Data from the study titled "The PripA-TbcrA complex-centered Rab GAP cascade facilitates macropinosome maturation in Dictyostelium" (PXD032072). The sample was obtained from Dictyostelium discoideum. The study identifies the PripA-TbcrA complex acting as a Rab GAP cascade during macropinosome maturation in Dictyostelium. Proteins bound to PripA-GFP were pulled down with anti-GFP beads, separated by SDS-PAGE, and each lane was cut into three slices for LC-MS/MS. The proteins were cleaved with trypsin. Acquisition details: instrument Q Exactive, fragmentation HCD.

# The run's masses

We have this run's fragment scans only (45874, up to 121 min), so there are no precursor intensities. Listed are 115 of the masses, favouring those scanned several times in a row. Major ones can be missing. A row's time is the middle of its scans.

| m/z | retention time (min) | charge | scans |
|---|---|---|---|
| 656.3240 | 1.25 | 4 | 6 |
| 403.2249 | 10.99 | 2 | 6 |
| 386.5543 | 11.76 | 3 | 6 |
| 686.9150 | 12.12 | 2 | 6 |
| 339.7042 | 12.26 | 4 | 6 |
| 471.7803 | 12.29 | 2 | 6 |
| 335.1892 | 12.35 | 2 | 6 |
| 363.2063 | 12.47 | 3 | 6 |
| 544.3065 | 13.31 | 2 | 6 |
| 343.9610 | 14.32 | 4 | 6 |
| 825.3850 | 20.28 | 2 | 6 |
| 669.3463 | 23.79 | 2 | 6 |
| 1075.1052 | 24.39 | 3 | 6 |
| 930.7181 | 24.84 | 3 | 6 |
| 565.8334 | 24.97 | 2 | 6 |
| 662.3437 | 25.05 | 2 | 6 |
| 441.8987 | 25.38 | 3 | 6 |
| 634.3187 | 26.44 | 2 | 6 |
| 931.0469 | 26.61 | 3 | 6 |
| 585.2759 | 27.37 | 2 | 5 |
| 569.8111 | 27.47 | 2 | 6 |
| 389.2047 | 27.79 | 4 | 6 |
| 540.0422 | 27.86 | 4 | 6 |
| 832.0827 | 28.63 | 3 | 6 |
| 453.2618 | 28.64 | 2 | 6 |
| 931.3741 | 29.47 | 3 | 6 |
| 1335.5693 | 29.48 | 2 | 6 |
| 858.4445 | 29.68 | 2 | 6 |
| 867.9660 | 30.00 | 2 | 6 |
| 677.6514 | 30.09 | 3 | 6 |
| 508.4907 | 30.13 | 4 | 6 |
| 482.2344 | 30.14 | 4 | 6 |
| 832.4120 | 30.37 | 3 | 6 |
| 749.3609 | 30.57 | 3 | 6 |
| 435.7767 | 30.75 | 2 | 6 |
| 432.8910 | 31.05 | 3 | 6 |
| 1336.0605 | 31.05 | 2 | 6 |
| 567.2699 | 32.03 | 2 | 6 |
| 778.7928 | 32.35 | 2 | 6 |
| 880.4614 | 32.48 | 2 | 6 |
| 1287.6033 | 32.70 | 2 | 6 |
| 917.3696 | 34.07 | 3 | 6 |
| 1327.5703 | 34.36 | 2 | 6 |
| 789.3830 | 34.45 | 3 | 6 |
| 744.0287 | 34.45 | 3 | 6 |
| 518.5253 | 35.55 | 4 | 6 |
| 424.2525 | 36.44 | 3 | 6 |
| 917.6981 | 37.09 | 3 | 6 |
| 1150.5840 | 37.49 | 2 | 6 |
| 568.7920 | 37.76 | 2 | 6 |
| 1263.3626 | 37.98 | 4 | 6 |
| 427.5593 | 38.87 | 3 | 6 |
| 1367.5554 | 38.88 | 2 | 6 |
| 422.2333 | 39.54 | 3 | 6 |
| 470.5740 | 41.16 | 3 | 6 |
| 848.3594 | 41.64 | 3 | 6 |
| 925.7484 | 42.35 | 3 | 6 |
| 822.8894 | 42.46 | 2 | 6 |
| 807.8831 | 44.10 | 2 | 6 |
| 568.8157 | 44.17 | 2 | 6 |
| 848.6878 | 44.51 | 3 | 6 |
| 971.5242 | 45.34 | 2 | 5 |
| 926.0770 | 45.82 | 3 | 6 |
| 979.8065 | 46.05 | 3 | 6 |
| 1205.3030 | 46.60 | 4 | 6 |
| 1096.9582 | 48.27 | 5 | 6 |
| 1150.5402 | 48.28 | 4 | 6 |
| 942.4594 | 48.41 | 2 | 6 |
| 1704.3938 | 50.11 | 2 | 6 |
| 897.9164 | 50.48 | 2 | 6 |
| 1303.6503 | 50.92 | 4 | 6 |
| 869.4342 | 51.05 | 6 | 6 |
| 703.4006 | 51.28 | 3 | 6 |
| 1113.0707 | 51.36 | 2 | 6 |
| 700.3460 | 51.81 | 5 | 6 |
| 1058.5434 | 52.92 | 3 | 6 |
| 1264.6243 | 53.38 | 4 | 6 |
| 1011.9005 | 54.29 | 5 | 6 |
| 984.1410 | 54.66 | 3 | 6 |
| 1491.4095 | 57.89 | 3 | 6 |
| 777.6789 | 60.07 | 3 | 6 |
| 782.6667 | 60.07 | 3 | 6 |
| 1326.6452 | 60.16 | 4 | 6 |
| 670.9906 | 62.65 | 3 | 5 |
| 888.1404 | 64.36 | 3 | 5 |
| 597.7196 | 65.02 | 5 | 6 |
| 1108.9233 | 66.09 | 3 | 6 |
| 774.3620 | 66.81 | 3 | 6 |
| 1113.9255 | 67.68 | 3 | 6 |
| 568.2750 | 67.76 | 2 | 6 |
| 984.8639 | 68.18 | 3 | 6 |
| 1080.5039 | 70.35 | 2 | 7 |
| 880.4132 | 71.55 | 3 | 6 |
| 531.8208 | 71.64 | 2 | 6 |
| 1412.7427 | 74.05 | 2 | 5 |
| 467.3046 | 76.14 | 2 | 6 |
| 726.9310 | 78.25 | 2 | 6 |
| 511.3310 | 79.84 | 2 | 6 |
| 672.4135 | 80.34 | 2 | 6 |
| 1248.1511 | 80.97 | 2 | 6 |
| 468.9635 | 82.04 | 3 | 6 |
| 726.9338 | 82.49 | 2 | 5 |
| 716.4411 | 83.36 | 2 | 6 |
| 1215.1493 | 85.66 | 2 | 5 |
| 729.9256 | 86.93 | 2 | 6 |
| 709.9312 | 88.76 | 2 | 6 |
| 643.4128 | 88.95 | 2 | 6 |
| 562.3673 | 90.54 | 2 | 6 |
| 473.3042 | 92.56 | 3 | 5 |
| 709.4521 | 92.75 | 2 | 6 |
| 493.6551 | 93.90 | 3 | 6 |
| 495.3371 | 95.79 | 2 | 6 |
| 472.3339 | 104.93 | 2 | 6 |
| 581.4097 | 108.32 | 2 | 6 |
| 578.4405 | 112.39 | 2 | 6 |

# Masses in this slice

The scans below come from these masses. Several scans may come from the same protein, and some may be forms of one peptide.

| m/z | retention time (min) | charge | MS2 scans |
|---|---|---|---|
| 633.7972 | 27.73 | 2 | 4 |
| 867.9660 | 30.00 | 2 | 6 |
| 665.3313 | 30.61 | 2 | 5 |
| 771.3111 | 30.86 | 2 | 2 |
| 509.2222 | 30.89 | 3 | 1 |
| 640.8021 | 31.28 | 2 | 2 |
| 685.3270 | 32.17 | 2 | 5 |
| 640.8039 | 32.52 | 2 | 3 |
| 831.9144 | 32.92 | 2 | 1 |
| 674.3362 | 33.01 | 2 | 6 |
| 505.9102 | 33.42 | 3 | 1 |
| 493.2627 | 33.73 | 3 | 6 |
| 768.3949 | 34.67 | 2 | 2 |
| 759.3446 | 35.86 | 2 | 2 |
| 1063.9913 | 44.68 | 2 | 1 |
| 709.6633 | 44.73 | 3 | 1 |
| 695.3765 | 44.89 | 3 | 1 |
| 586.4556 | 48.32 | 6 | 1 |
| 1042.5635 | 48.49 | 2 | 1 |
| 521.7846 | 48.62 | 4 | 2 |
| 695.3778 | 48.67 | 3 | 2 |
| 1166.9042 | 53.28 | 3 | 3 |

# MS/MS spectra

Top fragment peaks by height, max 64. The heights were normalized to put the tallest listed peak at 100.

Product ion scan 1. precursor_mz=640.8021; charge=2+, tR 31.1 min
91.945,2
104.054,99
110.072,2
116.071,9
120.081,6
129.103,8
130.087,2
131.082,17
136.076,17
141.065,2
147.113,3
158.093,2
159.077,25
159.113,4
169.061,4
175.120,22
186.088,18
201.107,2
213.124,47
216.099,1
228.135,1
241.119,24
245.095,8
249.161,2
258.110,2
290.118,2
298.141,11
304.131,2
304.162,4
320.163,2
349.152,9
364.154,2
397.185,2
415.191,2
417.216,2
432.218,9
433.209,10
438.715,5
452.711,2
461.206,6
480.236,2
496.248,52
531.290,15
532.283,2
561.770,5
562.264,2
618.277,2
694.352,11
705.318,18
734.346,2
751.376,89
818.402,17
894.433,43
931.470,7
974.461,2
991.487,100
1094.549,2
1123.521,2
Call: SAMPE[Methyl]GYVQER
Chance of being right: 0.90
Protein: Green fluorescent protein (GFP, P42212, Aequorea victoria)
Ion assignments: y1 = 175.120; y2 = 304.162; y3 = 432.218; y4 = 531.290; y5 = 694.352; y6 = 751.376; y7 = 894.433; y8 = 991.487; y8++ = 496.248; y9++ = 561.770; b2 = 159.077; b3 = 290.118; y1-NH3 = 158.093; y3-NH3 = 415.191; y6-NH3 = 734.346; y7-H2O++ = 438.715; y8-NH3 = 974.461; b2-H2O = 141.065; a2 = 131.082; int PE[Methyl]-CO = 213.124; int VQ = 228.135; int PE[Methyl] = 241.119; int QE = 258.110; int PE[Methyl]G = 298.141; int GYV = 320.163; int E[Methyl]GY = 364.154; int PE[Methyl]GY = 461.206; immonium M = 104.054; immonium Y = 136.076

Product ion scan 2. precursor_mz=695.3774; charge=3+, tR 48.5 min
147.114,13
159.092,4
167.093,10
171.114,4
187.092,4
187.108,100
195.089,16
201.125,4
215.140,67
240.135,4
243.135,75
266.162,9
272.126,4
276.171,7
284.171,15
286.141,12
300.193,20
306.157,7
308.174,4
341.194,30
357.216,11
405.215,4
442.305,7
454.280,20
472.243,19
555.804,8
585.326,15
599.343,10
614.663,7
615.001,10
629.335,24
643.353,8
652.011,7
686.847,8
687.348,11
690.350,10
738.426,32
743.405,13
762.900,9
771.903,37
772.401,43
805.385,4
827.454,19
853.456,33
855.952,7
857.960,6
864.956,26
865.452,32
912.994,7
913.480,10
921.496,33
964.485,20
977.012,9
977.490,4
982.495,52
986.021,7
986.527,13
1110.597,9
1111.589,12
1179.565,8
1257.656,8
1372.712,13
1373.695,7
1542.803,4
Call: IELK[Carboxymethyl]GIDFKEDGNILGHK
Chance of being right: 0.75
Protein: Green fluorescent protein (GFP, P42212, Aequorea victoria), if the peptide is right
Ion assignments: y1 = 147.114; y2 = 284.171; y3 = 341.194; y4 = 454.280; y7 = 738.426; y8 = 853.456; y9 = 982.495; y10 = 1110.597; y10++ = 555.804; y11 = 1257.656; y11++ = 629.335; y12++ = 686.847; y14 = 1542.803; y14++ = 771.903; y15++ = 864.956; y16++ = 921.496; y16+++ = 614.663; y17++ = 986.021; b2 = 243.135; b5 = 599.343; b7 = 827.454; y2-H2O = 266.162; y9-H2O = 964.485; y14-H2O++ = 762.900; y15-H2O++ = 855.952; y16-NH3++ = 912.994; y17-H2O++ = 977.012; y17-NH3++ = 977.490; a2 = 215.140; int GH-CO = 167.093; int GI = 171.114; int GH = 195.089; int FK = 276.171; int GID = 286.141; int LK[Carboxymethyl] = 300.193; int LGH = 308.174; int LK[Carboxymethyl]G = 357.216; int FKE = 405.215; int K[Carboxymethyl]GID = 472.243; y16+++ M+1 = 615.001; y12++ M+1 = 687.348; y14++ M+1 = 772.401; y15++ M+1 = 865.452; y17++ M+1 = 986.527

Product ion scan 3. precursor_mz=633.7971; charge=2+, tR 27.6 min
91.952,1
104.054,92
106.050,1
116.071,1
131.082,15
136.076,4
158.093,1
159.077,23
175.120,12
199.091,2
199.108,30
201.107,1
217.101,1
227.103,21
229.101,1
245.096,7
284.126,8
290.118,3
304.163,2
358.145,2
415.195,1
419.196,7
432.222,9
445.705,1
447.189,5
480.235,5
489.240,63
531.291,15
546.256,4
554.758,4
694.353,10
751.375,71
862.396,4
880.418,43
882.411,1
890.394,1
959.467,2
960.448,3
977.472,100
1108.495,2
Against scan 1, the neutral mass is about 14.01 Da lighter. Shared peaks include scan 1's b2, b3, y1, y2, y3, y4, y5 and y6. Shifted by that mass, divided by the ion's charge: scan 1's y7 to 880.418, y8 to 977.472, y8++ to 489.240, y9++ to 554.758.
Call: SAMPEGYVQER
Chance of being right: 0.99
Protein: Green fluorescent protein (GFP, P42212, Aequorea victoria)
Ion assignments: y1 = 175.120; y2 = 304.163; y3 = 432.222; y4 = 531.291; y5 = 694.353; y6 = 751.375; y7 = 880.418; y8 = 977.472; y8++ = 489.240; y9++ = 554.758; b2 = 159.077; b3 = 290.118; y1-NH3 = 158.093; y3-NH3 = 415.195; y8-H2O = 959.467; y8-NH3 = 960.448; y8-H2O++ = 480.235; a2 = 131.082; int PE-CO = 199.108; int MP-CO = 201.107; int PE = 227.103; int MP = 229.101; int PEG = 284.126; int MPE = 358.145; int PEGY = 447.189; int PEGYV = 546.256; immonium M = 104.054; immonium Y = 136.076

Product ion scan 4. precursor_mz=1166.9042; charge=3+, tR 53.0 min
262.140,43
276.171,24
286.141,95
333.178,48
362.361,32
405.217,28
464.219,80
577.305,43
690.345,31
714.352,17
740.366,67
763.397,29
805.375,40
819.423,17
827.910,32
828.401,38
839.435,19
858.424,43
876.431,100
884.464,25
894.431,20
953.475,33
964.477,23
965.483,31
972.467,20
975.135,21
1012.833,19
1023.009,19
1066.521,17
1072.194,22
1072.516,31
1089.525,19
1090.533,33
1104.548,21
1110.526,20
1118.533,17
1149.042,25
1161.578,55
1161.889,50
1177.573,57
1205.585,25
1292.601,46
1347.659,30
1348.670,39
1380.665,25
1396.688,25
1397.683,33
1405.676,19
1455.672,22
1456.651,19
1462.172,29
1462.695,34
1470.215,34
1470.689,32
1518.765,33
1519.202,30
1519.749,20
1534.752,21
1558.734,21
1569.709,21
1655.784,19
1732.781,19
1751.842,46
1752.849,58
Call: GIDFKEDGNILGHKLEYNYN[Deamidated]SHNVYIMADK
Chance of being right: 0.80
Also possible: GIDFKEDGNILGHKLEYN[Deamidated]YNSHNVYIMADK (prob. 0.15)
Protein: Green fluorescent protein (GFP, P42212, Aequorea victoria)
Ion assignments for the leading candidate: y2 = 262.140; y3 = 333.178; y4 = 464.219; y5 = 577.305; y6 = 740.366; y7 = 839.435; y8 = 953.475; y9 = 1090.533; y10 = 1177.573; y11 = 1292.601; y12 = 1455.672; y13 = 1569.709; y14 = 1732.781; y19++ = 1149.042; y20++ = 1205.585; y23++ = 1347.659; b3 = 286.141; b6 = 690.345; b7 = 805.375; b10 = 1089.525; b13 = 1396.688; b17++ = 965.483; y28-H2O++ = 1655.784; int FK = 276.171; int FKE = 405.217; b13 M+1 = 1397.683

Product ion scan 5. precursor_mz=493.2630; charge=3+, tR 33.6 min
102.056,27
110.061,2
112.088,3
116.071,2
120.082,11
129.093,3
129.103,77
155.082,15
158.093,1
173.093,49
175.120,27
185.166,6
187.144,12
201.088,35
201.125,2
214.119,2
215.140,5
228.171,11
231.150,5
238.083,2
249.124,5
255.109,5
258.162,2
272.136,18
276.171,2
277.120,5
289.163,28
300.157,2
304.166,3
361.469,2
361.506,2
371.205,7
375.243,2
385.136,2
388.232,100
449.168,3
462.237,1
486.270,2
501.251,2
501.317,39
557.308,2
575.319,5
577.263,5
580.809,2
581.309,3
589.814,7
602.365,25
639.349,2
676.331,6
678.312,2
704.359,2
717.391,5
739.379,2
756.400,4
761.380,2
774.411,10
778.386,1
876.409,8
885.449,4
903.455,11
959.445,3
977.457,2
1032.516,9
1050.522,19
Call: AEVKFEGDTLVNR
Chance of being right: 0.99
Protein: Green fluorescent protein (GFP, P42212, Aequorea victoria)
Ion assignments: y1 = 175.120; y2 = 289.163; y3 = 388.232; y4 = 501.317; y5 = 602.365; y6 = 717.391; y7 = 774.411; y8 = 903.455; y9 = 1050.522; y10++ = 589.814; y11++ = 639.349; b2 = 201.088; b3 = 300.157; b5 = 575.319; b6 = 704.359; b7 = 761.380; b8 = 876.409; b9 = 977.457; y1-NH3 = 158.093; y2-NH3 = 272.136; y3-NH3 = 371.205; y7-H2O = 756.400; y8-H2O = 885.449; y9-H2O = 1032.516; y10-H2O++ = 580.809; b5-H2O = 557.308; b9-H2O = 959.445; a2 = 173.093; int TL-CO = 187.144; int VN = 214.119; int TL = 215.140; int VK = 228.171; int FE-CO = 249.124; int KF = 276.171; int FE = 277.120; int VKF = 375.243; int FEGD = 449.168; int KFEG = 462.237; immonium E = 102.056; immonium R-NH3 = 112.088; immonium F = 120.082; y10-H2O++ M+1 = 581.309

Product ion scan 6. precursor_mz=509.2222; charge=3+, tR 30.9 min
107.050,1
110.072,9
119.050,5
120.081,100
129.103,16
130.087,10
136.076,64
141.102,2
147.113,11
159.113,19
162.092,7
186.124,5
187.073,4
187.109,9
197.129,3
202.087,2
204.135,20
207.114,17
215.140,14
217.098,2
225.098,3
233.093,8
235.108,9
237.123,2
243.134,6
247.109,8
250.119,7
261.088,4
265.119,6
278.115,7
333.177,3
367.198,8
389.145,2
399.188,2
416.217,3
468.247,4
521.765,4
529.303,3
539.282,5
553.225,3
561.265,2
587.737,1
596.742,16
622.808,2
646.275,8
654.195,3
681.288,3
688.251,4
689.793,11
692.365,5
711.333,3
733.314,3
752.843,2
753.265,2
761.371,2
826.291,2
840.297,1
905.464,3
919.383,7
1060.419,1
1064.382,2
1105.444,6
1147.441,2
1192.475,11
Call: FSVSGEGEGDATYGK, carrying a sodium ion in place of a proton (+21.982 Da) at an undetermined site
Chance of being right: 0.90
Protein: Green fluorescent protein (GFP, P42212, Aequorea victoria)
Ion assignments: y1 = 147.113; y2 = 204.135; y3 = 367.198; y4 = 468.247; y5 = 539.282; y7 = 733.314; y9 = 919.383; y11 = 1105.444; y11++ = 553.225; y12 = 1192.475; y12++ = 596.742; y13++ = 646.275; y14++ = 689.793; b2 = 235.108; y1-H2O = 129.103; y1-NH3 = 130.087; y2-H2O = 186.124; y2-NH3 = 187.109; y12-H2O++ = 587.737; b2-H2O = 217.098; a2 = 207.114; int GE = 187.073; int TY-CO = 237.123; int TY-H2O = 247.109; int TY = 265.119; immonium F = 120.081; immonium Y = 136.076

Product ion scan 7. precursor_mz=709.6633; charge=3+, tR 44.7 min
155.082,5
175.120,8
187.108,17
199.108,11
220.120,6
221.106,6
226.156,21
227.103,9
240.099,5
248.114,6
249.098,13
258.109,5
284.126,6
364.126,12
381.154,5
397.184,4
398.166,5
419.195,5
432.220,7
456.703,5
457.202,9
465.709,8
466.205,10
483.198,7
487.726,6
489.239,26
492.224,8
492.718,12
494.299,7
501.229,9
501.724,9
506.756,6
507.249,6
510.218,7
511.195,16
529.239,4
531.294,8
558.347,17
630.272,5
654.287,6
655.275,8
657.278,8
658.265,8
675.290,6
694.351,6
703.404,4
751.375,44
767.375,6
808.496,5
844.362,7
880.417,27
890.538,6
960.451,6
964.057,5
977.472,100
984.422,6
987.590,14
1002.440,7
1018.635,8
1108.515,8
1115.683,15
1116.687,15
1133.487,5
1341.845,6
Against scan 3, the neutral mass is about 860.39 Da heavier. Recurring here: scan 3's y1, y3, y4, y5, y6, y7, y8 and y8++.
Call: QHDFFK[Carboxymethyl]SAMPEGYVQER
Chance of being right: 0.75
Protein: Green fluorescent protein (GFP, P42212, Aequorea victoria), if the peptide is right
Ion assignments: y1 = 175.120; y3 = 432.220; y4 = 531.294; y5 = 694.351; y6 = 751.375; y7 = 880.417; y8 = 977.472; y8++ = 489.239; y9 = 1108.515; b3 = 381.154; b5 = 675.290; y8-NH3 = 960.451; b2-H2O = 248.114; b2-NH3 = 249.098; b3-NH3 = 364.126; b4-H2O = 510.218; b4-NH3 = 511.195; b5-H2O = 657.278; b5-NH3 = 658.265; b6-NH3 = 844.362; b7-H2O++ = 465.709; b7-NH3++ = 466.205; b8-NH3 = 1002.440; b8-H2O++ = 501.229; b8-NH3++ = 501.724; b9-NH3 = 1133.487; int PE-CO = 199.108; int PE = 227.103; int QE-H2O = 240.099; int QE = 258.109; int PEG = 284.126

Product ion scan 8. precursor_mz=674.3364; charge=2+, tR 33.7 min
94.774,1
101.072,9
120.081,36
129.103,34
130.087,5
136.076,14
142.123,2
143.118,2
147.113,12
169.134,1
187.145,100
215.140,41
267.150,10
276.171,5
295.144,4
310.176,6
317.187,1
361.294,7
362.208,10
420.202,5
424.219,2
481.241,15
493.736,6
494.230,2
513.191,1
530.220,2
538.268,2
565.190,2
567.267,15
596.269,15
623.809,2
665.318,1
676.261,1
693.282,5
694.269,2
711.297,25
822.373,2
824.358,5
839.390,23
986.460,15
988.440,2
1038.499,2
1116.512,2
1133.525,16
Call: TIFFKDDGNYK
Chance of being right: 0.99
Protein: Green fluorescent protein (GFP, P42212, Aequorea victoria)
Ion assignments: y1 = 147.113; y2 = 310.176; y3 = 424.219; y4 = 481.241; y5 = 596.269; y6 = 711.297; y7 = 839.390; y7++ = 420.202; y8 = 986.460; y8++ = 493.736; y9 = 1133.525; y9++ = 567.267; y10++ = 623.809; b2 = 215.140; b3 = 362.208; b9 = 1038.499; y1-H2O = 129.103; y1-NH3 = 130.087; y6-H2O = 693.282; y6-NH3 = 694.269; y7-NH3 = 822.373; y9-NH3 = 1116.512; a2 = 187.145; int FF-CO = 267.150; int FK = 276.171; int FF = 295.144; int FFKD = 538.268; immonium F = 120.081; immonium Y = 136.076

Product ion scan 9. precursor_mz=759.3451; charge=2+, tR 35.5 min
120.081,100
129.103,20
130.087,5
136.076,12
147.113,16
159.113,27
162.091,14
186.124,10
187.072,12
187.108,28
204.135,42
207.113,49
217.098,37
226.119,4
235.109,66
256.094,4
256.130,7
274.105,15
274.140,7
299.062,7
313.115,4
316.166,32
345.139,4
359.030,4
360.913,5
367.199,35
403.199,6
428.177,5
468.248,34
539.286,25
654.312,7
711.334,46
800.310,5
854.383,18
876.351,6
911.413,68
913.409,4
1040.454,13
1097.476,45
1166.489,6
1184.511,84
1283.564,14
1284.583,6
Against scan 6, this peptide measures about 7.97 Da lighter. The peaks in common include that scan's b2, y1, y2, y3, y4 and y5. Moved by the same mass: scan 6's y9 to 911.413, y11 to 1097.476, y12 to 1184.511.
Call: FSVSGEGE[Methyl]GDATYGK
Chance of being right: 0.90
Protein: Green fluorescent protein (GFP, P42212, Aequorea victoria)
Ion assignments: y1 = 147.113; y2 = 204.135; y3 = 367.199; y4 = 468.248; y5 = 539.286; y6 = 654.312; y7 = 711.334; y8 = 854.383; y9 = 911.413; y10 = 1040.454; y11 = 1097.476; y12 = 1184.511; b2 = 235.109; y1-H2O = 129.103; y1-NH3 = 130.087; y2-H2O = 186.124; y2-NH3 = 187.108; y12-H2O = 1166.489; b2-H2O = 217.098; b3-H2O = 316.166; b4-H2O = 403.199; a2 = 207.113; int GE = 187.072; int SGE-H2O = 256.094; int SVS-H2O = 256.130; int SGE = 274.105; int SVS = 274.140; int GDAT = 345.139; immonium F = 120.081; immonium Y = 136.076

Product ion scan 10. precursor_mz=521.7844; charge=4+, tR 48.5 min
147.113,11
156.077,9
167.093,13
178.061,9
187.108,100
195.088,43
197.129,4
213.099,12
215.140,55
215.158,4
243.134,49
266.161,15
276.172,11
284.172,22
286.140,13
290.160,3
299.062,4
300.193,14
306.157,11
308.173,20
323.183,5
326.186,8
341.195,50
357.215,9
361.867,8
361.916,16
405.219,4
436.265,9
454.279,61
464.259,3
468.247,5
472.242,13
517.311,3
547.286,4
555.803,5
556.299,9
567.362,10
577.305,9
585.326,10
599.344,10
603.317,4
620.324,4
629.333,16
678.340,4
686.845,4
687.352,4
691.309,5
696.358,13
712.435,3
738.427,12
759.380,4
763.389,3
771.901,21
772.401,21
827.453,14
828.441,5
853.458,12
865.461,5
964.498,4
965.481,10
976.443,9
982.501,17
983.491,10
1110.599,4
Call: IELK[Carboxymethyl]GIDFKEDGNILGHK
Chance of being right: 0.75
Protein: Green fluorescent protein (GFP, P42212, Aequorea victoria), if the peptide is right
Ion assignments: y1 = 147.113; y2 = 284.172; y3 = 341.195; y4 = 454.279; y5 = 567.362; y7 = 738.427; y8 = 853.458; y9 = 982.501; y10 = 1110.599; y10++ = 555.803; y11++ = 629.333; y12++ = 686.845; y14++ = 771.901; b2 = 243.134; b5 = 599.344; b6 = 712.435; b7 = 827.453; b13++ = 759.380; y2-H2O = 266.161; y3-H2O = 323.183; y4-H2O = 436.265; y9-H2O = 964.498; y9-NH3 = 965.481; y10-NH3++ = 547.286; y11-H2O++ = 620.324; y12-NH3++ = 678.340; y14-NH3++ = 763.389; a2 = 215.140; int GH-CO = 167.093; int GH = 195.088; int FK = 276.172; int GID = 286.140; int LK[Carboxymethyl] = 300.193; int LGH = 308.173; int LK[Carboxymethyl]G = 357.215; int K[Carboxymethyl]GID = 472.242; y12++ M+1 = 687.352; y14++ M+1 = 772.401

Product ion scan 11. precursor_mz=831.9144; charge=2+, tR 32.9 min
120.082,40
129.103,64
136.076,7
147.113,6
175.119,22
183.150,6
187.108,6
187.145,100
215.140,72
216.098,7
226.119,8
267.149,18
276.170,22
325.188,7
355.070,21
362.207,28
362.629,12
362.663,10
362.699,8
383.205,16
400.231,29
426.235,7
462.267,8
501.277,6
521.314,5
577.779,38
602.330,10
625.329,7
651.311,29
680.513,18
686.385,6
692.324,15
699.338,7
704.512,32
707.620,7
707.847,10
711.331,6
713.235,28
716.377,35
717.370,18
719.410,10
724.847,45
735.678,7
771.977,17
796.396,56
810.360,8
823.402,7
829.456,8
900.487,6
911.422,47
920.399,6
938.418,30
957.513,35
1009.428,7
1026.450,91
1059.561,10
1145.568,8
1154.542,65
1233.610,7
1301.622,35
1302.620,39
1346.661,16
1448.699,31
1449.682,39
Relative to scan 8, this peptide measures about 315.16 Da heavier. The peaks in common include scan 8's b2 and b3. Moved by the same mass: scan 8's y1 to 462.267 (y3 here), y2 to 625.329 (y4 here), y4 to 796.396 (y6 here), y5 to 911.422 (y7 here), y6 to 1026.450 (y8 here).
Call: TIFFKDDGNYK[Carboxymethyl]TR
Chance of being right: 0.75
Protein: Green fluorescent protein (GFP, P42212, Aequorea victoria), if the peptide is right
Ion assignments: y1 = 175.119; y2 = 276.170; y3 = 462.267; y4 = 625.329; y6 = 796.396; y7 = 911.422; y8 = 1026.450; y9 = 1154.542; y9++ = 577.779; y10 = 1301.622; y10++ = 651.311; y11 = 1448.699; y11++ = 724.847; b2 = 215.140; b3 = 362.207; y8-NH3 = 1009.428; a2 = 187.145; parent-NH3++ = 823.402; immonium F = 120.082; immonium Y = 136.076; y10 M+1 = 1302.620

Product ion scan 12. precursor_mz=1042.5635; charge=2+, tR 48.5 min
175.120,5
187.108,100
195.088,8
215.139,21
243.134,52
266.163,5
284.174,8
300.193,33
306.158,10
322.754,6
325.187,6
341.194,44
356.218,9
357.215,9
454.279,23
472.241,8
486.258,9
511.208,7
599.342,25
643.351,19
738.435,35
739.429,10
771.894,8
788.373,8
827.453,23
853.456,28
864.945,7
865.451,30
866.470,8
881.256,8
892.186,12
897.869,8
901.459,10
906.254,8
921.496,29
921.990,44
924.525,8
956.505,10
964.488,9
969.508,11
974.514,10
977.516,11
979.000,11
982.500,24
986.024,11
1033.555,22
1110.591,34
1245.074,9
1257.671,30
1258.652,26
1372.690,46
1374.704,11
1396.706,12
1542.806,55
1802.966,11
Call: IELK[Carboxymethyl]GIDFKEDGNILGHK
Chance of being right: 0.75
Protein: Green fluorescent protein (GFP, P42212, Aequorea victoria), if the peptide is right
Ion assignments: y2 = 284.174; y3 = 341.194; y4 = 454.279; y7 = 738.435; y8 = 853.456; y9 = 982.500; y10 = 1110.591; y11 = 1257.671; y12 = 1372.690; y14 = 1542.806; y14++ = 771.894; y15++ = 864.945; y16++ = 921.496; y17++ = 986.024; b2 = 243.134; b3 = 356.218; b5 = 599.342; b7 = 827.453; b8 = 974.514; b17++ = 969.508; y2-H2O = 266.163; y9-H2O = 964.488; y17-NH3++ = 977.516; b8-H2O = 956.505; a2 = 215.139; parent-H2O++ = 1033.555; int GH = 195.088; int LK[Carboxymethyl] = 300.193; int LK[Carboxymethyl]G = 357.215; int K[Carboxymethyl]GID = 472.241; int ELK[Carboxymethyl]G = 486.258; y16++ M+1 = 921.990

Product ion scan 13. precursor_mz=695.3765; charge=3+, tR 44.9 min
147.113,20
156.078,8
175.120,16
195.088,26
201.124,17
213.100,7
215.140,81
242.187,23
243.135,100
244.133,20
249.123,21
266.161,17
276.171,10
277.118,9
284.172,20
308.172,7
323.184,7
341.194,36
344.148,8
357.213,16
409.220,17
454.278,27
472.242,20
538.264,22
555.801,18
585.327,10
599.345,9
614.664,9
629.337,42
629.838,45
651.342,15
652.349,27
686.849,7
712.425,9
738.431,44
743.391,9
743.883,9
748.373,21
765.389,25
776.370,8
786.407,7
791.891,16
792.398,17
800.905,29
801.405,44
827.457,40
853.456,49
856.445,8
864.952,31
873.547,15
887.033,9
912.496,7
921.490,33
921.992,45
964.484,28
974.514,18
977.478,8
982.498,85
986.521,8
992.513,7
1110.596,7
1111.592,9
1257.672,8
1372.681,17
Call: IELK[Carboxymethyl]GIDFKEDGNILGHK
Chance of being right: 0.55
Protein: Green fluorescent protein (GFP, P42212, Aequorea victoria), if the peptide is right
Ion assignments: y1 = 147.113; y2 = 284.172; y3 = 341.194; y4 = 454.278; y7 = 738.431; y8 = 853.456; y9 = 982.498; y10 = 1110.596; y10++ = 555.801; y11 = 1257.672; y11++ = 629.337; y12 = 1372.681; y12++ = 686.849; y13++ = 743.391; y15++ = 864.952; y16++ = 921.490; y16+++ = 614.664; b2 = 243.135; b5 = 599.345; b6 = 712.425; b7 = 827.457; b8 = 974.514; y2-H2O = 266.161; y3-H2O = 323.184; y9-H2O = 964.484; y15-NH3++ = 856.445; y16-H2O++ = 912.496; a2 = 215.140; int GH = 195.088; int FK = 276.171; int LGH = 308.172; int LK[Carboxymethyl]G = 357.213; int K[Carboxymethyl]GID = 472.242; y11++ M+1 = 629.838; y16++ M+1 = 921.992; y10 M+1 = 1111.592

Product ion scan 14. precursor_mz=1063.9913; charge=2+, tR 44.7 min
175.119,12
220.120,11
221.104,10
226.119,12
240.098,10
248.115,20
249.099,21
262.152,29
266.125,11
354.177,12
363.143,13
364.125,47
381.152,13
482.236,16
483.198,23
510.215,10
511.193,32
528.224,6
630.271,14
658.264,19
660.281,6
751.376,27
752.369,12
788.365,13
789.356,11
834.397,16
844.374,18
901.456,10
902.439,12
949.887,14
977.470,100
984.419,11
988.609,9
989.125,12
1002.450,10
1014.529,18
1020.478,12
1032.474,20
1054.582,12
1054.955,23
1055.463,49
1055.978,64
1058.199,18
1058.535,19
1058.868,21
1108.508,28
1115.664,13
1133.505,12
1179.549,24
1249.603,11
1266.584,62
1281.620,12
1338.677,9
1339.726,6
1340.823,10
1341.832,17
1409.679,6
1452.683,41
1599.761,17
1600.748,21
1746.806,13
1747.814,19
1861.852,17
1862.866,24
Compared with scan 3, this peptide measures about 860.39 Da heavier. The peaks in common include that scan's y1, y6 and y8.
Call: QHDFFK[Carboxymethyl]SAMPEGYVQER
Chance of being right: 0.75
Protein: Green fluorescent protein (GFP, P42212, Aequorea victoria), if the peptide is right
Ion assignments: y1 = 175.119; y6 = 751.376; y8 = 977.470; y9 = 1108.508; y10 = 1179.549; y11 = 1266.584; y12 = 1452.683; y13 = 1599.761; y14 = 1746.806; y15 = 1861.852; b2 = 266.125; b3 = 381.152; b4 = 528.224; b2-H2O = 248.115; b2-NH3 = 249.099; b3-H2O = 363.143; b3-NH3 = 364.125; b4-H2O = 510.215; b4-NH3 = 511.193; b5-NH3 = 658.264; b6-NH3 = 844.374; parent-NH3++ = 1055.463; y14 M+1 = 1747.814; y15 M+1 = 1862.866

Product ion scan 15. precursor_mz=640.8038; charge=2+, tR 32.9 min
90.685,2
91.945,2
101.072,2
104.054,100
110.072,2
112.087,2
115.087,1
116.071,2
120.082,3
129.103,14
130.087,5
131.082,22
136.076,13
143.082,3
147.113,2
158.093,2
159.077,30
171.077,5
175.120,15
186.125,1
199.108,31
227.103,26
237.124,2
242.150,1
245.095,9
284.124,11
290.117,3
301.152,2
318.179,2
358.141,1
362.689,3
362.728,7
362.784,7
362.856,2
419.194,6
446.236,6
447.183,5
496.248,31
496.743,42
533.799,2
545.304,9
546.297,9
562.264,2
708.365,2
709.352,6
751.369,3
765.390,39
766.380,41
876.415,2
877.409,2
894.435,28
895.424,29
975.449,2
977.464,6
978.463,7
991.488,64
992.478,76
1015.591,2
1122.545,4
Same precursor as scan 1, but 2 min later. A modification may sit on another residue here, which would move the fragments between the two sites. Recurring here: that scan's b2, b3, y1, y7, y8 and y8++.
Call: SAMPEGYVQE[Methyl]R
Chance of being right: 0.90
Protein: Green fluorescent protein (GFP, P42212, Aequorea victoria)
Ion assignments: y1 = 175.120; y2 = 318.179; y3 = 446.236; y4 = 545.304; y5 = 708.365; y6 = 765.390; y7 = 894.435; y8 = 991.488; y8++ = 496.248; b2 = 159.077; b3 = 290.117; y1-NH3 = 158.093; y2-NH3 = 301.152; y7-H2O = 876.415; y7-NH3 = 877.409; a2 = 131.082; int PE-CO = 199.108; int PE = 227.103; int PEG = 284.124; immonium Q = 101.072; immonium M = 104.054; immonium R-NH3 = 112.087; immonium Y = 136.076

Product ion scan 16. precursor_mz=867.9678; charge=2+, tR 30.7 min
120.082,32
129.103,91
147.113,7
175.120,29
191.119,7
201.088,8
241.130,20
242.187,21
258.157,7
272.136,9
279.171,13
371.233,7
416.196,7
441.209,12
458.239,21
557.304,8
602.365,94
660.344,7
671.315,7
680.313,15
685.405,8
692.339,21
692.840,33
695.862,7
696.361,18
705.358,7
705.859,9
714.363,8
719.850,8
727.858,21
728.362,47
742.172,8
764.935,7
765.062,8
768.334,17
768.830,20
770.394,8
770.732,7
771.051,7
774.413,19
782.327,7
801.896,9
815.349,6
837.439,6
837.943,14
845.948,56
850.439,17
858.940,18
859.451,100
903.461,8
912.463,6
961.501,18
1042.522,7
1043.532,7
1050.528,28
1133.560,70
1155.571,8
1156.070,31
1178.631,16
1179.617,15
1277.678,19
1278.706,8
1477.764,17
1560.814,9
Against scan 5, this peptide measures about 257.15 Da heavier. Shared peaks include scan 5's y1, y5, y7, y8 and y9. Shifted by that mass: scan 5's b2 to 458.239 (b4 here), b3 to 557.304 (b5 here), b6 to 961.501 (b8 here), b8 to 1133.560 (b10 here).
Call: TRAEVKFEGDTLVNR
Chance of being right: 0.99
Protein: Green fluorescent protein (GFP, P42212, Aequorea victoria)
Ion assignments: y1 = 175.120; y5 = 602.365; y7 = 774.413; y8 = 903.461; y9 = 1050.528; y10 = 1178.631; y11 = 1277.678; y13 = 1477.764; b2 = 258.157; b4 = 458.239; b5 = 557.304; b6 = 685.405; b8 = 961.501; b10 = 1133.560; b14 = 1560.814; y2-NH3 = 272.136; b2-NH3 = 241.130; b4-NH3 = 441.209; parent-H2O++ = 858.940; parent-NH3++ = 859.451; int AE = 201.088; immonium F = 120.082

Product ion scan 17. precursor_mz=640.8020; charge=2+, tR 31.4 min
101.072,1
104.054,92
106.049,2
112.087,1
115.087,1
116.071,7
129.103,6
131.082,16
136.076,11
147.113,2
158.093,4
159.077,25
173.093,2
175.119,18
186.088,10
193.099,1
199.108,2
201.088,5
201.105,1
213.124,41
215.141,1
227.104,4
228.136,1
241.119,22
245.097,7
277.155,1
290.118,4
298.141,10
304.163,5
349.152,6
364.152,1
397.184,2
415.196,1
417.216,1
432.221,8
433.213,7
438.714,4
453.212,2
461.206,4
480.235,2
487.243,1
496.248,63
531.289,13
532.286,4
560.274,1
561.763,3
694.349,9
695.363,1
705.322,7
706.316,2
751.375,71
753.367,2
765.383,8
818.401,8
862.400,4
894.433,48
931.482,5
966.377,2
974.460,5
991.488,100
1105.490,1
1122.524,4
Same precursor as scan 1 and at about the same time. Recurring here: scan 1's y3, y4, y5, y6, y7, y8, y8++ and y9++.
Call: SAMPE[Methyl]GYVQER
Chance of being right: 0.90
Protein: Green fluorescent protein (GFP, P42212, Aequorea victoria)
Ion assignments: y1 = 175.119; y2 = 304.163; y3 = 432.221; y4 = 531.289; y5 = 694.349; y6 = 751.375; y7 = 894.433; y8 = 991.488; y8++ = 496.248; y9 = 1122.524; y9++ = 561.763; b2 = 159.077; b3 = 290.118; y1-NH3 = 158.093; y3-NH3 = 415.196; y7-H2O++ = 438.714; y8-NH3 = 974.460; y8-H2O++ = 487.243; a2 = 131.082; int E[Methyl]G-CO = 173.093; int E[Methyl]G = 201.088; int PE[Methyl]-CO = 213.124; int VQ = 228.136; int PE[Methyl] = 241.119; int PE[Methyl]G = 298.141; int E[Methyl]GY = 364.152; int PE[Methyl]GY = 461.206; int PE[Methyl]GYV = 560.274; immonium Q = 101.072; immonium M = 104.054; immonium R-NH3 = 112.087; immonium Y = 136.076

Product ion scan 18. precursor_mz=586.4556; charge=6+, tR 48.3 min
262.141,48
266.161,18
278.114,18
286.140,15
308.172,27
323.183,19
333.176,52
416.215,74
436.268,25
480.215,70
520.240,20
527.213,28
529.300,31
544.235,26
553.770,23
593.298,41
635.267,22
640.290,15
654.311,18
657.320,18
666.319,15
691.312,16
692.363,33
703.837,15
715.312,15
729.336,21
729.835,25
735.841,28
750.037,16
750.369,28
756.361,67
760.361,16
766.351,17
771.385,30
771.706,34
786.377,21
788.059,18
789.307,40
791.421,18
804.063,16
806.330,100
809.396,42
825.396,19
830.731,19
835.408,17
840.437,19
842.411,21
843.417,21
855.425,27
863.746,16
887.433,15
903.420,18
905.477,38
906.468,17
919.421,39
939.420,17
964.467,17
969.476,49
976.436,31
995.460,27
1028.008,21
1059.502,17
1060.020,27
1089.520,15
Call: GIDFKEDGNILGHKLEYNYNSHNVYIM[Oxidation]ADK
Chance of being right: 0.99
Protein: Green fluorescent protein (GFP, P42212, Aequorea victoria)
Ion assignments: y2 = 262.141; y3 = 333.176; y4 = 480.215; y5 = 593.298; y6 = 756.361; y7 = 855.425; y8 = 969.476; y9++ = 553.770; y11++ = 654.311; y12++ = 735.841; y16++ = 995.460; y17++ = 1059.502; b3 = 286.140; b9 = 976.436; b10 = 1089.520; y4-CH4SO = 416.215; y5-CH4SO = 529.300; y6-CH4SO = 692.363; y8-CH4SO = 905.477; y12-CH4SO++ = 703.837; int LGH = 308.172; int GHK = 323.183; int LGHK = 436.268; int DFKE = 520.240

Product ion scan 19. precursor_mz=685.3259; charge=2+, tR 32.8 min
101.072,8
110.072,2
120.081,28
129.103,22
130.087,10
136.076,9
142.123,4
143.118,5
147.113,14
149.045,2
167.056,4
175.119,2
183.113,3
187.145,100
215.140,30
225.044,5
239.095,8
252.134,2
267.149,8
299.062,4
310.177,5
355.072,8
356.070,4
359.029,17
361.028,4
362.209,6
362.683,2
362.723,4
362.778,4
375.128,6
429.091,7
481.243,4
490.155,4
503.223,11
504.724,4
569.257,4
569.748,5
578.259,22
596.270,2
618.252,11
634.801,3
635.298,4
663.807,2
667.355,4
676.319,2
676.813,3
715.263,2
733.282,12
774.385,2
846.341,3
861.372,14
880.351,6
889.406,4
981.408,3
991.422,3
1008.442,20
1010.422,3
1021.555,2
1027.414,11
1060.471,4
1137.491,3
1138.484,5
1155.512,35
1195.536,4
Relative to scan 8, this peptide measures about 21.98 Da heavier. Recurring here: scan 8's b2, b3, y1, y2, y4 and y5. Moved by the same mass, divided by the ion's charge: scan 8's b9 to 1060.471, y6 to 733.282, y7 to 861.372, y8 to 1008.442, y8++ to 504.724.
Call: TIFFKDDGNYK + a sodium ion in place of a proton (+21.982 Da) (site open)
Chance of being right: 0.90
Protein: Green fluorescent protein (GFP, P42212, Aequorea victoria)
Ion assignments: y1 = 147.113; y2 = 310.177; y4 = 481.243; y5 = 596.270; y6 = 733.282; y7 = 861.372; y8 = 1008.442; y8++ = 504.724; y9 = 1155.512; y9++ = 578.259; y10++ = 634.801; b2 = 215.140; b3 = 362.209; b6 = 774.385; b7 = 889.406; b9 = 1060.471; y1-H2O = 129.103; y1-NH3 = 130.087; y6-H2O = 715.263; y8-NH3 = 991.422; y9-NH3 = 1138.484; y9-H2O++ = 569.257; y9-NH3++ = 569.748; a2 = 187.145; parent-H2O++ = 676.319; parent-NH3++ = 676.813; immonium F = 120.081; immonium Y = 136.076; y10++ M+1 = 635.298

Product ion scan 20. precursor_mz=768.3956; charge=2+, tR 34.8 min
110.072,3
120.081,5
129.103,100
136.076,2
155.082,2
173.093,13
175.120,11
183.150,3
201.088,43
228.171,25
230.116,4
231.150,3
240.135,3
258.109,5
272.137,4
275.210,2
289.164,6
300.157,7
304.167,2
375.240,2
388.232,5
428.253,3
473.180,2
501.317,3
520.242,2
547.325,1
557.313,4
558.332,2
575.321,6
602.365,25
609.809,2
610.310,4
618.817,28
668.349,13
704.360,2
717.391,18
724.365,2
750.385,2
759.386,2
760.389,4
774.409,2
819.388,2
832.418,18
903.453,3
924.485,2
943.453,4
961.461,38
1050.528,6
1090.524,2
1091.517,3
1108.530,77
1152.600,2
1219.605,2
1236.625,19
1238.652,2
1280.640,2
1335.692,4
Call: unknown

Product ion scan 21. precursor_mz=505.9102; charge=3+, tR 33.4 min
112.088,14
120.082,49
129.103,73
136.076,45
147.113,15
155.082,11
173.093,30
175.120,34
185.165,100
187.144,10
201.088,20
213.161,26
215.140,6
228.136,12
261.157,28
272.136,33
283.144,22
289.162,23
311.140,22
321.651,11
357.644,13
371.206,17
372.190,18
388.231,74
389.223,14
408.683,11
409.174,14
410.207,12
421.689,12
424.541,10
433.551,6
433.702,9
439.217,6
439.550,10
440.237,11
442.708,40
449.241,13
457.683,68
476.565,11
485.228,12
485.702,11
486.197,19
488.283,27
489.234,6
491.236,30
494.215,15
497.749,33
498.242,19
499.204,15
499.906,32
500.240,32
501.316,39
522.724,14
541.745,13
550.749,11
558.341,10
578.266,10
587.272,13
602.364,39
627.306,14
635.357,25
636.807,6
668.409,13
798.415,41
Against scan 5, this peptide measures about 37.94 Da heavier. Recurring here: scan 5's b2, y1, y2, y3, y4 and y5.
Call: AEVKFEGDTLVNR with a calcium ion in place of two protons (+37.947 Da); the site is not settled
Chance of being right: 0.90
Protein: Green fluorescent protein (GFP, P42212, Aequorea victoria)
Ion assignments: y1 = 175.120; y2 = 289.162; y3 = 388.231; y4 = 501.316; y5 = 602.364; y11+++ = 439.217; b2 = 201.088; b8++ = 457.683; y2-NH3 = 272.136; y3-NH3 = 371.206; b7-H2O++ = 372.190; b9-H2O++ = 499.204; a2 = 173.093; parent-H2O+++ = 499.906; parent-NH3+++ = 500.240; immonium R-NH3 = 112.088; immonium F = 120.082; y11+++ M+1 = 439.550

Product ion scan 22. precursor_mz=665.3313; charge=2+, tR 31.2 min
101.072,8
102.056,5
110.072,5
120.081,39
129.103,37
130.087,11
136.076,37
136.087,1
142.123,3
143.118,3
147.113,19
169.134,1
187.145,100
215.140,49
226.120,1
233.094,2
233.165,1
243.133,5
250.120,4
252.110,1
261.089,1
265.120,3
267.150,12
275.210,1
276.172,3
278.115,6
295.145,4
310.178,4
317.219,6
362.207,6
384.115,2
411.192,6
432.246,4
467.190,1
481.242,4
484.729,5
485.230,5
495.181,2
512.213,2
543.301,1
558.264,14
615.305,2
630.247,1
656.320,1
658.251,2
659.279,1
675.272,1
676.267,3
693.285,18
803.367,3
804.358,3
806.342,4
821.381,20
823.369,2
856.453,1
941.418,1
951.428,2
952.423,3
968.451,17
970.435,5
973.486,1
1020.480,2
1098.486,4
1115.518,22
Call: TIFFKD[Dehydrated]DGNYK
Chance of being right: 0.45
Also possible: TIFFKDD[Dehydrated]GNYK (prob. 0.45)
Protein: Green fluorescent protein (GFP, P42212, Aequorea victoria)
Ion assignments for the leading candidate: y1 = 147.113; y2 = 310.178; y4 = 481.242; y6 = 693.285; y7 = 821.381; y7++ = 411.192; y8 = 968.451; y8++ = 484.729; y9 = 1115.518; y9++ = 558.264; b2 = 215.140; b3 = 362.207; b9 = 1020.480; y1-H2O = 129.103; y1-NH3 = 130.087; y6-H2O = 675.272; y7-H2O = 803.367; y7-NH3 = 804.358; y8-NH3 = 951.428; y9-NH3 = 1098.486; a2 = 187.145; parent-H2O++ = 656.320; int KD[Dehydrated] = 226.120; int NY-CO = 250.120; int FF-CO = 267.150; int FK = 276.172; int NY = 278.115; int FF = 295.145; int D[Dehydrated]DGN = 384.115; immonium F = 120.081; immonium Y = 136.076; y8++ M+1 = 485.230

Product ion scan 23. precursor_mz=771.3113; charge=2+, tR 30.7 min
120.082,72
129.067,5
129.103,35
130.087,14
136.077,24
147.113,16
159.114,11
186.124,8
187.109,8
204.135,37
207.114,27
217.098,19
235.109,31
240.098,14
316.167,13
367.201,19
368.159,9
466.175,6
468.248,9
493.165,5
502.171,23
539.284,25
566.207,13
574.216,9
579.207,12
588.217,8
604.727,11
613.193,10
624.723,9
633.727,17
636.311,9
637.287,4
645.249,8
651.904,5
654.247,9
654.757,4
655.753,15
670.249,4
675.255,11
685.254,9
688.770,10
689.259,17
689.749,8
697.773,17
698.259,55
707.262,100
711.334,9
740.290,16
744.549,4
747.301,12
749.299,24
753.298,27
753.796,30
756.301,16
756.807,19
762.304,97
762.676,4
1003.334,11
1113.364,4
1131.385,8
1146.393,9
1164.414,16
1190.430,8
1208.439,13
Against scan 6, the neutral mass is about 15.96 Da heavier. The peaks in common include that scan's b2, y1, y2, y3, y4 and y5. Shifted by that mass, divided by the ion's charge: that scan's y12 to 1208.439, y12++ to 604.727, y14++ to 697.773.
Call: FSVSGEGEGDATYGK + a calcium ion in place of two protons (+37.947 Da) (site open)
Chance of being right: 0.90
Protein: Green fluorescent protein (GFP, P42212, Aequorea victoria)
Ion assignments: y1 = 147.113; y2 = 204.135; y3 = 367.201; y4 = 468.248; y5 = 539.284; y7 = 711.334; y12 = 1208.439; y12++ = 604.727; y14++ = 697.773; b2 = 235.109; b10 = 1003.334; y1-H2O = 129.103; y1-NH3 = 130.087; y2-H2O = 186.124; y2-NH3 = 187.109; y6-NH3 = 637.287; y12-H2O = 1190.430; y13-H2O++ = 645.249; y14-H2O++ = 688.770; y14-NH3++ = 689.259; b2-H2O = 217.098; b3-H2O = 316.167; a2 = 207.114; parent-H2O++ = 762.304; immonium F = 120.082; immonium Y = 136.077

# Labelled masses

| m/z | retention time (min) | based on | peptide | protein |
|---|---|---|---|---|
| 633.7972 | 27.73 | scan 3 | SAMPEGYVQER | GFP |
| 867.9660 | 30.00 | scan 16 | TRAEVKFEGDTLVNR | GFP |
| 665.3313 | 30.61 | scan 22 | TIFFKD[Dehydrated]DGNYK (site uncertain) | GFP |
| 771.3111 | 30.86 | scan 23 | FSVSGEGEGDATYGK and a calcium ion in place of two protons (+37.947 Da), position not fixed by the fragments | GFP |
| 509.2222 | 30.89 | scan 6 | FSVSGEGEGDATYGK + a sodium ion in place of a proton (+21.982 Da) (site open) | GFP |
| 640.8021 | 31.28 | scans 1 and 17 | SAMPE[Methyl]GYVQER | GFP |
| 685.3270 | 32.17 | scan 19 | TIFFKDDGNYK plus a sodium ion in place of a proton (+21.982 Da), site not determined | GFP |
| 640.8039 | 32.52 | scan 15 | SAMPEGYVQE[Methyl]R | GFP |
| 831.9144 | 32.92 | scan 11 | TIFFKDDGNYK[Carboxymethyl]TR (uncertain) | GFP, if the peptide is right |
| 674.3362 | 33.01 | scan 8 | TIFFKDDGNYK | GFP |
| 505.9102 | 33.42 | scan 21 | AEVKFEGDTLVNR + a calcium ion in place of two protons (+37.947 Da) (site open) | GFP |
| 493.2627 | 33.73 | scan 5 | AEVKFEGDTLVNR | GFP |
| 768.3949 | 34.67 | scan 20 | unknown | - |
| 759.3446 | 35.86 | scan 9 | FSVSGEGE[Methyl]GDATYGK | GFP |
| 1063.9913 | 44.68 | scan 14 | QHDFFK[Carboxymethyl]SAMPEGYVQER (uncertain) | GFP, if the peptide is right |
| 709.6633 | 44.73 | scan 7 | QHDFFK[Carboxymethyl]SAMPEGYVQER (uncertain) | GFP, if the peptide is right |
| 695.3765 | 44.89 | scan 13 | IELK[Carboxymethyl]GIDFKEDGNILGHK (uncertain) | GFP, if the peptide is right |
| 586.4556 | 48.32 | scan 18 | GIDFKEDGNILGHKLEYNYNSHNVYIM[Oxidation]ADK | GFP |
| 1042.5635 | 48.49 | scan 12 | IELK[Carboxymethyl]GIDFKEDGNILGHK (uncertain) | GFP, if the peptide is right |
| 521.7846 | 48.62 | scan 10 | IELK[Carboxymethyl]GIDFKEDGNILGHK (uncertain) | GFP, if the peptide is right |
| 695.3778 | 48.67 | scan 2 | IELK[Carboxymethyl]GIDFKEDGNILGHK (uncertain) | GFP, if the peptide is right |
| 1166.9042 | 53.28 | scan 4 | GIDFKEDGNILGHKLEYNYN[Deamidated]SHNVYIMADK (site uncertain) | GFP |

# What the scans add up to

- Scans 1, 3, 4, 5, 6, 8, 9, 15, 16, 17, 18, 19, 21, 22 and 23: 6 peptides of Green fluorescent protein (GFP, P42212, Aequorea victoria). These scans cover residues 27-41, 86-122 and 127-156 of its 238 residues. Scans 2, 7, 10, 11, 12, 13 and 14 may belong here too.